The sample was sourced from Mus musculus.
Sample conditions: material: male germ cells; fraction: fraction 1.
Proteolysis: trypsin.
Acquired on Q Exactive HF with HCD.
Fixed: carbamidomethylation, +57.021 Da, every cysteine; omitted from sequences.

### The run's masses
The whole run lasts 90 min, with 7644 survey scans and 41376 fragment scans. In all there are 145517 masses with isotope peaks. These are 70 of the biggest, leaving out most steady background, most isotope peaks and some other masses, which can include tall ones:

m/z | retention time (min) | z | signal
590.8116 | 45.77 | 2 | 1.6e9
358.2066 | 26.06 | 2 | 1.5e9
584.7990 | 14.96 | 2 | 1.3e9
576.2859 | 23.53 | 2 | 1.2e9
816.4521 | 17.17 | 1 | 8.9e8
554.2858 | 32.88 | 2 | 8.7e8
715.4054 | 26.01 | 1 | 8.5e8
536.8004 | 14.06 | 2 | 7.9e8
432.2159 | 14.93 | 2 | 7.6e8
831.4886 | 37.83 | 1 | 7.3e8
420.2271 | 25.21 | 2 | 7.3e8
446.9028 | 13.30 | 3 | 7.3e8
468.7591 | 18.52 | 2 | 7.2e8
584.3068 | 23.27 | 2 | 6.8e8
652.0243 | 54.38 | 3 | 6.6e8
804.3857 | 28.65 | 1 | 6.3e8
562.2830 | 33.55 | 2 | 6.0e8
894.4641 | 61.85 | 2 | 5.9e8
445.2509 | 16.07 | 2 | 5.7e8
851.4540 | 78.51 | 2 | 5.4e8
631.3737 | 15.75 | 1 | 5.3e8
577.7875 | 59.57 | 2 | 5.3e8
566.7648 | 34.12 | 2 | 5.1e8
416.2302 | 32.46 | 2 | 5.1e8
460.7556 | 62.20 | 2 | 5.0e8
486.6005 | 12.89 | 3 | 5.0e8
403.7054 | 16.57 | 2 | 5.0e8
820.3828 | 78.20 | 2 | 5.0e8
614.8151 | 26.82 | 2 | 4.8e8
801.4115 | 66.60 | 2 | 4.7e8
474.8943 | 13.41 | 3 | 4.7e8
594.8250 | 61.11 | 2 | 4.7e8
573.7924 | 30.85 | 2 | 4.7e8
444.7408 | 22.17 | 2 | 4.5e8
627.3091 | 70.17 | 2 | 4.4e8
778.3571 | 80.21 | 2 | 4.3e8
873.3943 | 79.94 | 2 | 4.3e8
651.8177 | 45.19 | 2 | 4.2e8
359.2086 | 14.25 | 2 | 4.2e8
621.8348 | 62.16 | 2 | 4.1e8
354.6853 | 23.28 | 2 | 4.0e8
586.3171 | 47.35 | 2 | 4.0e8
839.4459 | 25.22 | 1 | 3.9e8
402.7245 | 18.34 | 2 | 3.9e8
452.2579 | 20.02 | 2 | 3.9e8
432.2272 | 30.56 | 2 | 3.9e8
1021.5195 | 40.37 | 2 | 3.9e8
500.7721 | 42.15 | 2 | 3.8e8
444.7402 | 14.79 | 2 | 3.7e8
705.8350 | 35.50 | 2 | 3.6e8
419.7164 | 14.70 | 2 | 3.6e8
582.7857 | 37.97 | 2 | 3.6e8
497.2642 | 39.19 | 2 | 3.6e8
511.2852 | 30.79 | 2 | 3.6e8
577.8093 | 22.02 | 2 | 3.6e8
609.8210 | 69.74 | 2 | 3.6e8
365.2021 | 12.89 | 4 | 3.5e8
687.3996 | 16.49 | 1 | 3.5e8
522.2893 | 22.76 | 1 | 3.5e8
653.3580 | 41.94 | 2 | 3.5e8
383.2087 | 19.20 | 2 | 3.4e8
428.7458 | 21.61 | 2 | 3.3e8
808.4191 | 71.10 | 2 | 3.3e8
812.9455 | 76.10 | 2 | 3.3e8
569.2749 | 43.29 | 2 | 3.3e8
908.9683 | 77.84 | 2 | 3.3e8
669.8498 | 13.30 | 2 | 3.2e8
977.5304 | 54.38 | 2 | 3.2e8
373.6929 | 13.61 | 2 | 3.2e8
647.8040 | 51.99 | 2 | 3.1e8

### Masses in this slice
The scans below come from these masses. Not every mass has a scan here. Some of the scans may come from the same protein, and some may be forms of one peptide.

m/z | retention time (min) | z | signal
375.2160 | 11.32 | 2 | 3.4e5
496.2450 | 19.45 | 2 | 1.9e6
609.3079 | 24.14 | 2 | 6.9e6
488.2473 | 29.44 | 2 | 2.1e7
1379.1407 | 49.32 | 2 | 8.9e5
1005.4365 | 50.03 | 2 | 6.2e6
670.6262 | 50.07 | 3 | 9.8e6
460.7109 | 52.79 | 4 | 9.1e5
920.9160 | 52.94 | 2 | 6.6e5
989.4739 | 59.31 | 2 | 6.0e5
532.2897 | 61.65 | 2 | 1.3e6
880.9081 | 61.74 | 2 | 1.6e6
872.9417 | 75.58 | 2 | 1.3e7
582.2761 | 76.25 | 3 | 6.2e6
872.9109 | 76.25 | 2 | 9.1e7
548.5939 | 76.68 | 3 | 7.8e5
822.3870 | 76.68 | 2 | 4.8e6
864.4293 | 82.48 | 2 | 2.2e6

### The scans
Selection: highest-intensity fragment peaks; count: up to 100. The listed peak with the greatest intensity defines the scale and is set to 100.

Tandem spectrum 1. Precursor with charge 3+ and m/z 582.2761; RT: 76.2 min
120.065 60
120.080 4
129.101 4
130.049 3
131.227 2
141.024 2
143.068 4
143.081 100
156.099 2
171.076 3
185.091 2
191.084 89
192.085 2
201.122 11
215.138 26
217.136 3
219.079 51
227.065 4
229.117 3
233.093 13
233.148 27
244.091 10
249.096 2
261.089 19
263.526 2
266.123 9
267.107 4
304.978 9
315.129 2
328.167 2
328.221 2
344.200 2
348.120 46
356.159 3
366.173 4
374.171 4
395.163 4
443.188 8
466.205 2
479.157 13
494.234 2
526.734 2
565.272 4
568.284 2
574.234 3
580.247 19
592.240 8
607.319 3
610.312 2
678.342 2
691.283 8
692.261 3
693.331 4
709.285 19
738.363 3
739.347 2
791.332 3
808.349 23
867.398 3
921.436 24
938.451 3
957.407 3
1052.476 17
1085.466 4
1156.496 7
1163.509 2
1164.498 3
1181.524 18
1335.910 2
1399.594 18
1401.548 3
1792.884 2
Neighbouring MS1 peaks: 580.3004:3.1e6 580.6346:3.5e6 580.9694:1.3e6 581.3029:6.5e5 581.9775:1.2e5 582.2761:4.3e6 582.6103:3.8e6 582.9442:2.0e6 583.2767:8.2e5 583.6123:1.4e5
Candidates, best first:
#1 SMEMLVEHQAQDILT | confident, 99%
Interpreted peaks:
191.08: a_2
120.07: y_1
219.08: b_2
348.12: b_3
233.15: y_2
215.14: y_2-H2O
261.09: internal-ME
1399.59: b_12
233.09: internal-ME-CO
479.16: b_4
201.12: internal-VE-CO
244.09: internal-QD
266.12: internal-HQ
443.19: internal-QAQD
592.24: b_5
691.28: b_12-H2O^2+
1156.50: b_10
374.17: internal-EML
267.11: internal-EH
395.16: internal-EHQ
366.17: internal-VEH
1085.47: b_9
574.23: b_5-H2O
957.41: b_8
356.16: internal-EML-H2O
229.12: internal-VE
315.13: internal-AQD
344.20: internal-MLV
249.10: internal-EH-H2O
494.23: internal-VEHQ
568.28: y_10-H2O^2+
328.22: y_3-H2O

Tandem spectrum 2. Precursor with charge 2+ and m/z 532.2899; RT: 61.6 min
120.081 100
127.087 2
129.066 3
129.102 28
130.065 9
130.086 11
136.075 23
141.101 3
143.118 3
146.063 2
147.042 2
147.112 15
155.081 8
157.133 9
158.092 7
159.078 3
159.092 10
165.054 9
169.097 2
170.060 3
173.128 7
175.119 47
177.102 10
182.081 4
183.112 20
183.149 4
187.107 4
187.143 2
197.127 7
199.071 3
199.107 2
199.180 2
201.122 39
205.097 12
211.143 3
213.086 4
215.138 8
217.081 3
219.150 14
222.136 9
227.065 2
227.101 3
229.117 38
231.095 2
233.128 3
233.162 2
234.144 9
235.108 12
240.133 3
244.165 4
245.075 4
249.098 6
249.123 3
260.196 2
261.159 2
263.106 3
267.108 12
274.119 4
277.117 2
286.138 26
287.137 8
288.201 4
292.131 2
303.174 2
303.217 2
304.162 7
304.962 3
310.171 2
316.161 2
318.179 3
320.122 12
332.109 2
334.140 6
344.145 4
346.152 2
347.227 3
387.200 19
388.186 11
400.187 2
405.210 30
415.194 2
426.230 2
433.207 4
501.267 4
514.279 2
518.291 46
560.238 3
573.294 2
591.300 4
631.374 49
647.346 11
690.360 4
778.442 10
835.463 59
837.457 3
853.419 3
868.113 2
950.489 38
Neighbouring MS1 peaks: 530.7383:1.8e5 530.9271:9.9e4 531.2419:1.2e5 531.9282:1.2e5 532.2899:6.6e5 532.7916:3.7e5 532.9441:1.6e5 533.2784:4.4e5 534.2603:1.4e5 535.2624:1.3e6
Candidates, best first:
#1 LDGFILTER | confident, 99%
Interpreted peaks:
120.08: immonium F
835.46: y_7
631.37: y_5
175.12: y_1
518.29: y_4
201.12: a_2
229.12: b_2
950.49: y_8
405.21: y_3
286.14: b_3
387.20: y_3-H2O
205.10: internal-GF
320.12: internal-DGF
177.10: internal-GF-CO
778.44: y_6
215.14: internal-LT
287.14: y_2-NH3
197.13: internal-LT-H2O
158.09: y_1-NH3
304.16: y_2
433.21: b_4
501.27: y_4-NH3
213.09: internal-TE-H2O
318.18: internal-GFI
231.10: internal-TE
187.14: internal-LT-CO
415.19: b_4-H2O
261.16: internal-FI
233.16: internal-FI-CO

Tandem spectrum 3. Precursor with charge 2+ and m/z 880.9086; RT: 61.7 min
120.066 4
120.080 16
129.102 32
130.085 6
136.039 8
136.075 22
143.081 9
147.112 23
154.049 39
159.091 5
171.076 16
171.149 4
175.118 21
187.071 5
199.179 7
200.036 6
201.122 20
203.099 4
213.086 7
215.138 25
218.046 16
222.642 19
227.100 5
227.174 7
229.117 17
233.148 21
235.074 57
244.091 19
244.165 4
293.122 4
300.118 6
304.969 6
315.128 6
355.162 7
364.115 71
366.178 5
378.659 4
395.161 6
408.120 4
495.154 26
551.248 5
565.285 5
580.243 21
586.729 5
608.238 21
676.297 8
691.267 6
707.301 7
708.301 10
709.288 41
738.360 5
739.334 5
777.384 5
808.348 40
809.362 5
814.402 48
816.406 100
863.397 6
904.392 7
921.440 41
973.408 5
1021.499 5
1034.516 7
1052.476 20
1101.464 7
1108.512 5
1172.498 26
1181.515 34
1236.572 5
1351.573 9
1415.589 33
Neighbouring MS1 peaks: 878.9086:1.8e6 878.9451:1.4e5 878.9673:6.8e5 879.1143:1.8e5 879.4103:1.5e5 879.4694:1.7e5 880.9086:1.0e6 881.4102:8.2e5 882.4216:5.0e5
Compared with scan 1, this peptide measures about 16.00 Da heavier. The peaks in common include scan 1's y_1 and y_2. Shifted by that mass: scan 1's b_2 to 235.07, b_3 to 364.12, b_4 to 495.15, b_5 to 608.24, b_8 to 973.41.
Candidates, best first:
#1 SM(ox)EMLVEHQAQDILT | confident, 99%
Interpreted peaks:
364.12: b_3
235.07: b_2
1415.59: b_12
495.15: b_4
1172.50: b_10
215.14: y_2-H2O
608.24: b_5
233.15: y_2
580.24: a_5
171.08: b_2-CH4SO
708.30: b_12^2+
1101.46: b_9
707.30: b_6
300.12: b_3-CH4SO
315.13: internal-AQD
366.18: internal-VEH
973.41: b_8
408.12: internal-M(ox)EM
120.07: y_1

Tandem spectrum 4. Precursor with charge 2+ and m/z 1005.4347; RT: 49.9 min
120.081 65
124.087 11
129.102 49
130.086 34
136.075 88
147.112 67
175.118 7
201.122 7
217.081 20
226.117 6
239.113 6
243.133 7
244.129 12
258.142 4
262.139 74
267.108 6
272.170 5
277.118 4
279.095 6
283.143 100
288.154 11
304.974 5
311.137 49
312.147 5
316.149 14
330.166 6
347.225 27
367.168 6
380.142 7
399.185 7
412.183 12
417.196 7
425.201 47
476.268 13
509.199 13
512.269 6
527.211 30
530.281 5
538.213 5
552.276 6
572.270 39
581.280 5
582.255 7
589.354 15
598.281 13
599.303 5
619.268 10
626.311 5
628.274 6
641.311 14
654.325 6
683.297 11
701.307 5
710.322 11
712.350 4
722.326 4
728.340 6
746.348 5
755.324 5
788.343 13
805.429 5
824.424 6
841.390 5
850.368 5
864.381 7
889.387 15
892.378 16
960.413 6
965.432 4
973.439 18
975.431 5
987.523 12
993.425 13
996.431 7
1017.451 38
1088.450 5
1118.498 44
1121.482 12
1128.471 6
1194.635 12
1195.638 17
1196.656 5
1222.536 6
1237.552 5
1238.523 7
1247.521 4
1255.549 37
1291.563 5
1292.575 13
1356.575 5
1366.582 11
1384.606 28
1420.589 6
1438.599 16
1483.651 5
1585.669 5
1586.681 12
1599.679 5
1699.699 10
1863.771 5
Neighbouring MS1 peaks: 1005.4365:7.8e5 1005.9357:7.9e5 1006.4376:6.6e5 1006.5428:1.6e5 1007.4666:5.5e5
Candidates, best first:
#1 FYTDVEHTGATSEFYDK | confident, 99%
Interpreted peaks:
283.14: a_2
136.08: immonium Y
262.14: y_2
147.11: y_1
120.08: immonium F
311.14: b_2
129.10: y_1-H2O
425.20: y_3
1118.50: y_10
572.27: y_4
1017.45: y_9
1255.55: y_11
130.09: y_1-NH3
527.21: b_4
1384.61: y_12
217.08: internal-TD
892.38: b_7
1438.60: b_13
889.39: y_7
316.15: internal-TDV
993.43: b_8
788.34: y_6
509.20: b_4-H2O
244.13: y_2-H2O
412.18: b_3
1121.48: b_10
1366.58: y_12-H2O
683.30: y_5-H2O
619.27: y_11-H2O^2+
380.14: internal-YTD
996.43: p-H2O^2+
864.38: a_7
1238.52: y_11-NH3
628.27: y_11^2+
1420.59: b_13-H2O
267.11: internal-EH
1222.54: b_11
367.17: internal-HTGA
239.11: internal-HT
960.41: y_8
279.10: internal-YD
1237.55: y_11-H2O
1483.65: y_13
850.37: y_15^2+
1585.67: b_14
975.43: b_8-H2O
755.32: b_6
701.31: y_5
1291.56: b_12-H2O
1863.77: b_16
965.43: a_8
277.12: internal-EF

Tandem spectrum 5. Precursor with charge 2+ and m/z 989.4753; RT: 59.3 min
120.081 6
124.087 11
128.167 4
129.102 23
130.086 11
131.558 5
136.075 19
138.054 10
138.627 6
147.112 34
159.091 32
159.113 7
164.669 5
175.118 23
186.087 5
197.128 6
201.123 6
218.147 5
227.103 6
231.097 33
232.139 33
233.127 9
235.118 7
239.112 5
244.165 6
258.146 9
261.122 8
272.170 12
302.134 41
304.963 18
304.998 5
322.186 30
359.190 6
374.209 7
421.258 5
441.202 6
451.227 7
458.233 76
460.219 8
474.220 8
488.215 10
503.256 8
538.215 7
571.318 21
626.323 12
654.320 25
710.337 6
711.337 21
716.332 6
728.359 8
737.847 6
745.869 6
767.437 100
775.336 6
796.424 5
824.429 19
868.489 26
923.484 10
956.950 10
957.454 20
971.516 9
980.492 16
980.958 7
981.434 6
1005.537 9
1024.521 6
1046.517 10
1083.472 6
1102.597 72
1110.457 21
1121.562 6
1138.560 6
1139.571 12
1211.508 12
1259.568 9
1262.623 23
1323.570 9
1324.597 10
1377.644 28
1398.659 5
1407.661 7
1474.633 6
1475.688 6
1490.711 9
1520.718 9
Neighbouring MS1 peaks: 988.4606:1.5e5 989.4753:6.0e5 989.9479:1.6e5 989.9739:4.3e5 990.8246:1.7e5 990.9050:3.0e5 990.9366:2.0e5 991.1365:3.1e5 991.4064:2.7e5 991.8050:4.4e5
Candidates, best first:
#1 TEAWLDCPHTPVLPEGR | confident, 99%
Interpreted peaks:
767.44: y_7
458.23: y_4
1102.60: y_10
302.13: b_3
232.14: y_2
231.10: b_2
159.09: immonium W
1377.64: y_12
868.49: y_8
1262.62: y_11
175.12: y_1
571.32: y_5
1110.46: b_9
1211.51: b_10
488.22: b_4
1520.72: b_13
1005.54: y_9
460.22: a_4
235.12: internal-PH
980.96: p-NH3^2+
745.87: y_13^2+
197.13: internal-PV
441.20: y_4-NH3
227.10: internal-PE
716.33: b_6
239.11: internal-HT

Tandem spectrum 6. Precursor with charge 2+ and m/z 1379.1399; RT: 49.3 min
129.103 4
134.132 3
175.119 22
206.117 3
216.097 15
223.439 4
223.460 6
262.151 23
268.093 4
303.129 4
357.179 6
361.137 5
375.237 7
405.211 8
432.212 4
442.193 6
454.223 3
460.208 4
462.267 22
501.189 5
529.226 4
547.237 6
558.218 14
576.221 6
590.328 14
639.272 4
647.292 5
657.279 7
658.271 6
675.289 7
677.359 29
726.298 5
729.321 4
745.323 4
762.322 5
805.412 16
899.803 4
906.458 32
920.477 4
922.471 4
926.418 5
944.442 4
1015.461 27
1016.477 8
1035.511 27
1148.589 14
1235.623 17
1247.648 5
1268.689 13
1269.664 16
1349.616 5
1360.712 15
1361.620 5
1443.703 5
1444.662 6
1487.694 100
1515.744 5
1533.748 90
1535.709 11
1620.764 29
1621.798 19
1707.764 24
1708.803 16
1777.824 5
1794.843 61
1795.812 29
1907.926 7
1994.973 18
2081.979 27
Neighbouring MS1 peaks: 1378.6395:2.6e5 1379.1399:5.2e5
Candidates, best first:
#1 SQSSEGVSSLSSSPSNSLETQSQSLSR with an M+1 precursor | confident, 99%
Interpreted peaks:
1533.75: y_14
1794.84: y_17
906.46: y_8
677.36: y_6
1620.76: y_15
2081.98: y_20
1035.51: y_9
262.15: y_2
175.12: y_1
462.27: y_4
1994.97: y_19
1235.62: y_11
805.41: y_7
216.10: b_2
590.33: y_5
1148.59: y_10
558.22: b_6-H2O
657.28: b_7-H2O
1907.93: y_18
375.24: y_3
675.29: b_7
576.22: b_6
658.27: b_7-NH3
1515.74: y_14-H2O
762.32: b_8
501.19: b_5-H2O
361.14: internal-SSEG
1777.82: y_17-NH3
944.44: b_10-H2O
303.13: b_3

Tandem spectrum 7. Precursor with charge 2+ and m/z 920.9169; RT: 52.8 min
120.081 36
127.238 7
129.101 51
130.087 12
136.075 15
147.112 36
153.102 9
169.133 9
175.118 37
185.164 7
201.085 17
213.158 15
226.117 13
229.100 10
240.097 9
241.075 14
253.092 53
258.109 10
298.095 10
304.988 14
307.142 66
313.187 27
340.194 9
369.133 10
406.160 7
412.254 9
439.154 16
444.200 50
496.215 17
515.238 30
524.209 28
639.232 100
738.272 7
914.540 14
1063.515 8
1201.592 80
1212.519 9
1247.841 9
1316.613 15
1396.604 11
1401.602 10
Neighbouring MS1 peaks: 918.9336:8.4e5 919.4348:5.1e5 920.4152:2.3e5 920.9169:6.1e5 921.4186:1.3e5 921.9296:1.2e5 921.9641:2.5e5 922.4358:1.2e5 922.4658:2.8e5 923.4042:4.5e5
Candidates, best first:
#1 AEGEHDPVTEFIAHCK with an M+1 precursor | confident, 99%
Interpreted peaks:
639.23: b_6
1201.59: y_10
307.14: y_2
253.09: internal-HD
129.10: y_1-H2O
444.20: y_3
120.08: immonium F
147.11: y_1
515.24: y_4
524.21: b_5
201.09: b_2
496.22: a_5
439.15: internal-GEHD
1316.61: y_11
130.09: y_1-NH3
258.11: b_3
369.13: b_4-H2O
298.10: internal-HC
1212.52: b_11
240.10: b_3-H2O

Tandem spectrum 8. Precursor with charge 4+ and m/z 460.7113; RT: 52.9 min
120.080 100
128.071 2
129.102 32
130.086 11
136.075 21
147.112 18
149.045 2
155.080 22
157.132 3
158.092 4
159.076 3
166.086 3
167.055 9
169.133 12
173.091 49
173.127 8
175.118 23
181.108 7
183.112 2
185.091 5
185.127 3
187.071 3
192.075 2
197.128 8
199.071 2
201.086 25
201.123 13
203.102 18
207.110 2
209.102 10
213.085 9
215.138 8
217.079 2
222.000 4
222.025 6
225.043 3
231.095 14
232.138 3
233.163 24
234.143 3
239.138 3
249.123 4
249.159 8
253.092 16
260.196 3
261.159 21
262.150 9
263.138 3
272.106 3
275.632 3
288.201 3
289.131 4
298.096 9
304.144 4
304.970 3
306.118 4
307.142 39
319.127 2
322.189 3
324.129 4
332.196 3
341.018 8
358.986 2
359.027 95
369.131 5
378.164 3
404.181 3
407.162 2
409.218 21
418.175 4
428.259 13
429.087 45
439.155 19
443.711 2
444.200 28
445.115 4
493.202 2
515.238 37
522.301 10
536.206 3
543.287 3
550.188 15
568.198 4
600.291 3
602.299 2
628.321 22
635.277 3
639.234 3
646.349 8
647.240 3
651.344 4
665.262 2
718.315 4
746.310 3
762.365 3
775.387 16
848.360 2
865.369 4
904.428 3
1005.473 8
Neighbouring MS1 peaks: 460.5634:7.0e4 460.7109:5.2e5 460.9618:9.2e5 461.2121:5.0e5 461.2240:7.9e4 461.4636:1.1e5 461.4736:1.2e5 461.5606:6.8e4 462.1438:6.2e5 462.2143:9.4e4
Candidates, best first:
#1 AEGEHDPVTEFIAHCK | confident, 99%
Interpreted peaks:
120.08: immonium F
173.09: a_2
307.14: y_2
515.24: y_4
129.10: y_1-H2O
444.20: y_3
201.09: b_2
628.32: y_5
439.16: internal-GEHD
147.11: y_1
775.39: y_6
130.09: y_1-NH3
1005.47: y_8
369.13: internal-AHC
289.13: y_2-H2O
306.12: internal-GEH-H2O
418.18: b_8^2+
324.13: internal-GEH
332.20: internal-FIA
639.23: b_6
322.19: internal-IAH
904.43: y_7
378.16: internal-TEF
443.71: y_7-H2O^2+

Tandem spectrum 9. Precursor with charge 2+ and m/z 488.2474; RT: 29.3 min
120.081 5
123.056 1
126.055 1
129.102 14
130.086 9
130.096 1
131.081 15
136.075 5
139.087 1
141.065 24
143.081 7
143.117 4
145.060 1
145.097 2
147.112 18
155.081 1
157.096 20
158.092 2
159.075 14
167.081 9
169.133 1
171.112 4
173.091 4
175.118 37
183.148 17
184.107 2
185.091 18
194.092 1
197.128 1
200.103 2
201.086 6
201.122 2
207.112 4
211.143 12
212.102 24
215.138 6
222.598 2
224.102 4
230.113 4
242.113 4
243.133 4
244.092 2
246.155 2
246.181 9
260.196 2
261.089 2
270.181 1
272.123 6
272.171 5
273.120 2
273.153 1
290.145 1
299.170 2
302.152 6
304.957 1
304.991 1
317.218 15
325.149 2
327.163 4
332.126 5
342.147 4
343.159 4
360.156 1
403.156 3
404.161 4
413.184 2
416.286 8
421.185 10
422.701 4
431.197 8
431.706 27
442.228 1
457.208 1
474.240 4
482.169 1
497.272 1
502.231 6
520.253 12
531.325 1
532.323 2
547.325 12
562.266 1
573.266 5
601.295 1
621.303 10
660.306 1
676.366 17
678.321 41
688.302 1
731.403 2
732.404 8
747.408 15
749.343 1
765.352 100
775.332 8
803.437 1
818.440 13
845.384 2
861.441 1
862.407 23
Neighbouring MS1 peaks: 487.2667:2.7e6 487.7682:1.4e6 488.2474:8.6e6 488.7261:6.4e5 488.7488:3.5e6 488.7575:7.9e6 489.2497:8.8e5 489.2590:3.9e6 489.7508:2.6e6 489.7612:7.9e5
Candidates, best first:
#1 LPSGTVMDR | confident, 99%
Interpreted peaks:
765.35: y_7
678.32: y_6
175.12: y_1
431.71: y_8^2+
141.07: internal-GT-H2O
862.41: y_8
157.10: internal-PS-CO
185.09: internal-PS
183.15: a_2
131.08: internal-GT-CO
159.08: internal-GT
520.25: y_4
211.14: b_2
621.30: y_5
421.19: y_3
167.08: internal-PS-H2O
302.15: y_5-H2O^2+
573.27: internal-PSGTVM
343.16: internal-PSGT
224.10: internal-PSG-H2O
422.70: y_8-H2O^2+
404.16: y_3-NH3
242.11: internal-PSG
201.12: internal-TV
273.12: y_2-NH3
158.09: y_1-NH3
845.38: y_8-NH3
290.15: y_2
660.31: y_6-H2O
270.18: a_3
442.23: internal-PSGTV
145.06: internal-SG

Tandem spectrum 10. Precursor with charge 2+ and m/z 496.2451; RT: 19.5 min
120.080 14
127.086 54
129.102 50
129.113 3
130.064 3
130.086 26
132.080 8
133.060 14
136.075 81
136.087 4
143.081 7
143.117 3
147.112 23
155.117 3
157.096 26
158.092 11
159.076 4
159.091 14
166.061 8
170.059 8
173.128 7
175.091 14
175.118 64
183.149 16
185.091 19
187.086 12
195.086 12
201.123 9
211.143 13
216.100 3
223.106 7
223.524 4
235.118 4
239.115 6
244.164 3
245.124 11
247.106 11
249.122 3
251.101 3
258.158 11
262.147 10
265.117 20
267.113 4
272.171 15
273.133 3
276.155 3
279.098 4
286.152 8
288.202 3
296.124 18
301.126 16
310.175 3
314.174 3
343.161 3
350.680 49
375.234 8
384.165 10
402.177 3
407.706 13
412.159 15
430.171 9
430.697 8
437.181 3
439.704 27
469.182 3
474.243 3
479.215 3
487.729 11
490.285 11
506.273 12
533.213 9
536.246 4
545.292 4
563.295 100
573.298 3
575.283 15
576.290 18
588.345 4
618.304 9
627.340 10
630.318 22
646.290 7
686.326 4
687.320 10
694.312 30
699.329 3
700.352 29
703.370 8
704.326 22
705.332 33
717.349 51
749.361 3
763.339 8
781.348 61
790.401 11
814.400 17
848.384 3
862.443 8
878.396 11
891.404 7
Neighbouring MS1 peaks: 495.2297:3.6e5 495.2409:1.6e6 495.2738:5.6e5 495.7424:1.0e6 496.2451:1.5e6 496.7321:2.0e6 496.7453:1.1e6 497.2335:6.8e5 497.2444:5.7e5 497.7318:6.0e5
Against scan 9, this peptide measures about 16.00 Da heavier. Shared peaks include scan 9's b_2 and y_1. Shifted by that mass: scan 9's y_3 to 437.18, y_4 to 536.25, y_6 to 694.31, y_7 to 781.35, y_8 to 878.40.
Candidates, best first:
#1 LPSGTVM(ox)DR | confident, 99%
Interpreted peaks:
175.12: y_1
781.35: y_7
717.35: y_7-CH4SO
694.31: y_6
439.70: y_8^2+
630.32: y_6-CH4SO
814.40: y_8-CH4SO
183.15: a_2
211.14: b_2
407.71: y_8-CH4SO^2+
158.09: y_1-NH3
487.73: p-NH3^2+
878.40: y_8
430.70: y_8-H2O^2+
763.34: y_7-H2O
536.25: y_4
437.18: y_3
573.30: y_5-CH4SO
129.11: immonium R

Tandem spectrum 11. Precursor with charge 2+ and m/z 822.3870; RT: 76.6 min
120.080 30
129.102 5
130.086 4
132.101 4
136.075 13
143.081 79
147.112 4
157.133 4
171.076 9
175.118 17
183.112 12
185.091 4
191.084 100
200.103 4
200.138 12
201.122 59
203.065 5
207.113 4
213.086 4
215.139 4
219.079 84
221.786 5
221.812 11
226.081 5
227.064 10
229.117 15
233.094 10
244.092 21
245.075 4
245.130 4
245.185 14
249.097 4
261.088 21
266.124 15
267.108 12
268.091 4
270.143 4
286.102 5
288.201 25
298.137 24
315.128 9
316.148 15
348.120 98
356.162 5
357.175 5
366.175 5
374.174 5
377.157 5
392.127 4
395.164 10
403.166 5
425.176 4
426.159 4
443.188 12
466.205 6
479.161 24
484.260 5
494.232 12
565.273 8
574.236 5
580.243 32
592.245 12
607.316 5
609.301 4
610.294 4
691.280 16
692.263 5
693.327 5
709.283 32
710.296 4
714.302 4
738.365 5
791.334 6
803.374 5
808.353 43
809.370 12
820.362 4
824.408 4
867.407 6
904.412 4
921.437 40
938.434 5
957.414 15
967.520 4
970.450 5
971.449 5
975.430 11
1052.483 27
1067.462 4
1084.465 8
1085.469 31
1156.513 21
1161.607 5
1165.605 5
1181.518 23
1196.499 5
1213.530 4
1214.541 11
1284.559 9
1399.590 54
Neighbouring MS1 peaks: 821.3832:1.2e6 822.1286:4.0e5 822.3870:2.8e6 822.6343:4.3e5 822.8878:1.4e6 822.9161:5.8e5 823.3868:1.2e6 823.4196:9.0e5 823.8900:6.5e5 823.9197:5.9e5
Against scan 1, this peptide measures about 101.05 Da lighter. The peaks in common include that scan's b_2, b_3, b_4, b_5, b_8, b_9, b_10 and b_12. Shifted by that mass: scan 1's y_2 to 132.10 (y_1 here).
Candidates, best first:
#1 SMEMLVEHQAQDIL | confident, 99%
Interpreted peaks:
191.08: a_2
348.12: b_3
219.08: b_2
1399.59: b_12
1085.47: b_9
479.16: b_4
1156.51: b_10
957.41: b_8
245.19: y_2
592.25: b_5
443.19: internal-QAQD
494.23: internal-VEHQ
395.16: internal-EHQ
1284.56: b_11
315.13: internal-AQD
466.21: internal-EHQA
574.24: b_5-H2O
377.16: internal-EHQ-H2O
1165.61: y_10
374.17: internal-EML
357.18: internal-QDI
356.16: internal-EML-H2O
366.18: internal-VEH
1067.46: b_9-H2O
820.36: b_7
132.10: y_1
392.13: internal-MEM

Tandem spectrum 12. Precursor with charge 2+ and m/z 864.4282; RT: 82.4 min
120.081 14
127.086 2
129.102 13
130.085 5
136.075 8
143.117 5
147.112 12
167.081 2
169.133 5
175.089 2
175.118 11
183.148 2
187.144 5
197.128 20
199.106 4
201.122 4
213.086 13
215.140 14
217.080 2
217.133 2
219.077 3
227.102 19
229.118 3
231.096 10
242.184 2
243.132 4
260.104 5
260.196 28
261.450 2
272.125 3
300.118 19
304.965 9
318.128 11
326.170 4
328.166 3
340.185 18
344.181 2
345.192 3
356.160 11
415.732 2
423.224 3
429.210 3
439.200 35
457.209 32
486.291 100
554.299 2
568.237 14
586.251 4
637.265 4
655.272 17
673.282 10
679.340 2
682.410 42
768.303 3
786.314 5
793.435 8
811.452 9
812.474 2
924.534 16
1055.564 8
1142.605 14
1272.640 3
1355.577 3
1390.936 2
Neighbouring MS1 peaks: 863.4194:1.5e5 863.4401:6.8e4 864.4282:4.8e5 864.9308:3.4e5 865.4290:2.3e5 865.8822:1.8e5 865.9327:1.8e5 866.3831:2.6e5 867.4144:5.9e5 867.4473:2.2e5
Candidates, best first:
#1 (pyro)-QMLTESMLEPVPELK | confident, 99%
Interpreted peaks:
486.29: y_4
682.41: y_6
439.20: b_4-H2O
457.21: b_4
260.20: y_2
197.13: internal-PV
227.10: internal-EP
300.12: internal-TES-H2O
340.19: internal-LEP
655.27: b_6-H2O
924.53: y_8
568.24: b_5-H2O
1142.61: y_10
215.14: internal-LT
213.09: internal-TE-H2O
129.10: y_1-H2O
147.11: y_1
318.13: internal-TES
356.16: b_3
673.28: b_6
231.10: internal-TE
811.45: y_7
793.44: y_7-H2O
169.13: internal-PV-CO
130.09: y_1-NH3
187.14: internal-LT-CO
786.31: b_7-H2O
326.17: internal-EPV
243.13: internal-LE
586.25: b_5
199.11: internal-EP-CO
328.17: a_3
219.08: internal-SM
423.22: internal-EPVP
217.08: internal-ES
242.18: y_2-H2O
344.18: internal-LTE

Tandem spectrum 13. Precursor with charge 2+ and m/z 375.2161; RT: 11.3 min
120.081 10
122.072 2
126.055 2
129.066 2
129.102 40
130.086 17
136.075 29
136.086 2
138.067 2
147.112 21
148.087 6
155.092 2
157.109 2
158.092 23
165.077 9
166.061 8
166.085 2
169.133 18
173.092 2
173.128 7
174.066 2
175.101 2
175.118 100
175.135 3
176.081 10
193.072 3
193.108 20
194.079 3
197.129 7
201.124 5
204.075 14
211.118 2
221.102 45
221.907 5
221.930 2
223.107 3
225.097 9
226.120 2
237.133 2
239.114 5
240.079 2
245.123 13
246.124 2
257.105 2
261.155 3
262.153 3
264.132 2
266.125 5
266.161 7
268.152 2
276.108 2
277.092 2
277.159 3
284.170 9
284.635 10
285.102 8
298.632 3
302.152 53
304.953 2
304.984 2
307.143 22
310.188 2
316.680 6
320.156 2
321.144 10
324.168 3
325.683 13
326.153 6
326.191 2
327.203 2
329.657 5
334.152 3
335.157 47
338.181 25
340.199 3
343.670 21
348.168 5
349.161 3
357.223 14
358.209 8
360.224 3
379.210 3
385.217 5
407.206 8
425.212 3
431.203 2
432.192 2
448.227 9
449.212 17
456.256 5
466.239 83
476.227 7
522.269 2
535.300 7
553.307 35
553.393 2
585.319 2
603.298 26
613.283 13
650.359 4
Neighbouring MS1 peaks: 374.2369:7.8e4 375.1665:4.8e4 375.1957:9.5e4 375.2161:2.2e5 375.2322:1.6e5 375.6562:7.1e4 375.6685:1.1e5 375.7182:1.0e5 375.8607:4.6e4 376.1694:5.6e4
Candidates, best first:
#1 VPPATHK | confident, 99%
Interpreted peaks:
129.10: y_1-H2O
553.31: y_5
147.11: y_1
169.13: a_2
130.09: y_1-NH3
325.68: y_6^2+
284.17: y_2
535.30: y_5-H2O
197.13: b_2
266.16: y_2-H2O
316.68: y_6-H2O^2+
385.22: y_3
456.26: y_4
650.36: y_6
277.16: y_5^2+
268.15: y_5-H2O^2+

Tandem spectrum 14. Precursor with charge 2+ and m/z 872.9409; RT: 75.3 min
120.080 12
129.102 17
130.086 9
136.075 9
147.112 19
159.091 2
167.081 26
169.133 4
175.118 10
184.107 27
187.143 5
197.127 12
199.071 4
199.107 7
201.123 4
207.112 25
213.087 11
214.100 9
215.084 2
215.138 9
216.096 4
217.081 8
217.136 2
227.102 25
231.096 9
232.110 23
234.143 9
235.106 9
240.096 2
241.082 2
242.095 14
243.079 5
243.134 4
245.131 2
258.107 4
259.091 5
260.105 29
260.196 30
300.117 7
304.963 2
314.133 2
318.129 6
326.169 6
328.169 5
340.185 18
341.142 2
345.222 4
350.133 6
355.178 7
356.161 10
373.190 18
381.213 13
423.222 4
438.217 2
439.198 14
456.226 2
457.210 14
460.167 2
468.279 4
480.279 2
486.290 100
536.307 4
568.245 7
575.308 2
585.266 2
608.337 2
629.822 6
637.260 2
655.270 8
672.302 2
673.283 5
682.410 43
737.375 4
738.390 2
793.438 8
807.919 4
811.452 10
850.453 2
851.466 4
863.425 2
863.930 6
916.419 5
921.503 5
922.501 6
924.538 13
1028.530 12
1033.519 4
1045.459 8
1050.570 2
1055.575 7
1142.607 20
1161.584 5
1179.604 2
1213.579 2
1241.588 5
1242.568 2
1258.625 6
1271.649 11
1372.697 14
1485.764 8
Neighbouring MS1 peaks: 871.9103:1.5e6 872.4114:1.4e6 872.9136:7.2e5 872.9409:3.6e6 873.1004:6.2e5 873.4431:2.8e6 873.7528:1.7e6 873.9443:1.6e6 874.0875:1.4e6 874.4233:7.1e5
Compared with scan 12, the neutral mass is about 17.03 Da heavier. The peaks in common include scan 12's y_1, y_2, y_4, y_6, y_7, y_8 and y_10. Shifted by that mass: that scan's b_3 to 373.19.
Candidates, best first:
#1 QMLTESMLEPVPELK | confident, 99%
Interpreted peaks:
486.29: y_4
682.41: y_6
260.20: y_2
260.11: b_2
227.10: internal-EP
232.11: a_2
1142.61: y_10
147.11: y_1
373.19: b_3
340.19: internal-LEP
129.10: y_1-H2O
457.21: b_4-NH3
242.10: b_2-H2O
1372.70: y_12
924.54: y_8
197.13: internal-PV
213.09: internal-TE-H2O
1271.65: y_11
356.16: b_3-NH3
811.45: y_7
231.10: internal-TE
130.09: y_1-NH3
215.14: internal-LT
793.44: y_7-H2O
1045.46: b_9-H2O
217.08: internal-ES
1055.58: y_9
355.18: b_3-H2O
199.11: internal-EP-CO
300.12: internal-TES-H2O
326.17: internal-EPV
863.93: p-H2O^2+
318.13: internal-TES
673.28: b_6-NH3
187.14: internal-LT-CO
1241.59: b_11-H2O
243.08: b_2-NH3
916.42: b_8-H2O
169.13: internal-PV-CO
423.22: internal-EPVP
468.28: y_4-H2O
243.13: internal-LE
536.31: internal-PVPEL
199.07: internal-ES-H2O
585.27: b_5-H2O
672.30: b_6-H2O
245.13: internal-ML
217.14: internal-ML-CO
456.23: b_4-H2O
1242.57: b_11-NH3

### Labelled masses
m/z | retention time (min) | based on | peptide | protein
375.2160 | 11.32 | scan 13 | VPPATHK | St13
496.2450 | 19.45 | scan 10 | LPSGTVM(ox)DR | Ube4b
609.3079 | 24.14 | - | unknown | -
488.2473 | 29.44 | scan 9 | LPSGTVMDR | Ube4b
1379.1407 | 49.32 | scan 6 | SQSSEGVSSLSSSPSNSLETQSQSLSR with an M+1 precursor | Ube4b
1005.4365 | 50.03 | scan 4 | FYTDVEHTGATSEFYDK | Ube4b
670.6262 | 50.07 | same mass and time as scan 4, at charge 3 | FYTDVEHTGATSEFYDK | Ube4b
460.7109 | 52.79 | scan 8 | AEGEHDPVTEFIAHCK | Nelfcd
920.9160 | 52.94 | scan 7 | AEGEHDPVTEFIAHCK with an M+1 precursor | Nelfcd
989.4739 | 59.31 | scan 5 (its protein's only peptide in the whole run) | TEAWLDCPHTPVLPEGR | Klhdc3 (rests on one peptide)
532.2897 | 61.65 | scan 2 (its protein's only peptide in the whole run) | LDGFILTER | Ulk3 (rests on one peptide)
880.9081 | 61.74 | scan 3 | SM(ox)EMLVEHQAQDILT | Psmd13
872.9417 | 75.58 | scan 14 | QMLTESMLEPVPELK | Ube4b
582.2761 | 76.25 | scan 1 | SMEMLVEHQAQDILT | Psmd13
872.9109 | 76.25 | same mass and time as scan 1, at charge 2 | SMEMLVEHQAQDILT | Psmd13
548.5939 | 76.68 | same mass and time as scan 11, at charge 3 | SMEMLVEHQAQDIL | Psmd13
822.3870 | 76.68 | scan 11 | SMEMLVEHQAQDIL | Psmd13
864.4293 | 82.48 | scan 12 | (pyro)-QMLTESMLEPVPELK | Ube4b

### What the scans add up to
- Scans 1, 3 and 11: 2 peptides of 26S proteasome non-ATPase regulatory subunit 13 (Psmd13, Q9WVJ2). These scans cover residues 362-376 of its 376 residues.
- Scans 4, 6, 9, 10, 12 and 14: 4 peptides of Ubiquitin conjugation factor E4 B (Ube4b, Q9ES00). These scans cover residues 76-102, 844-860, 1118-1126 and 1144-1158 of its 1173 residues.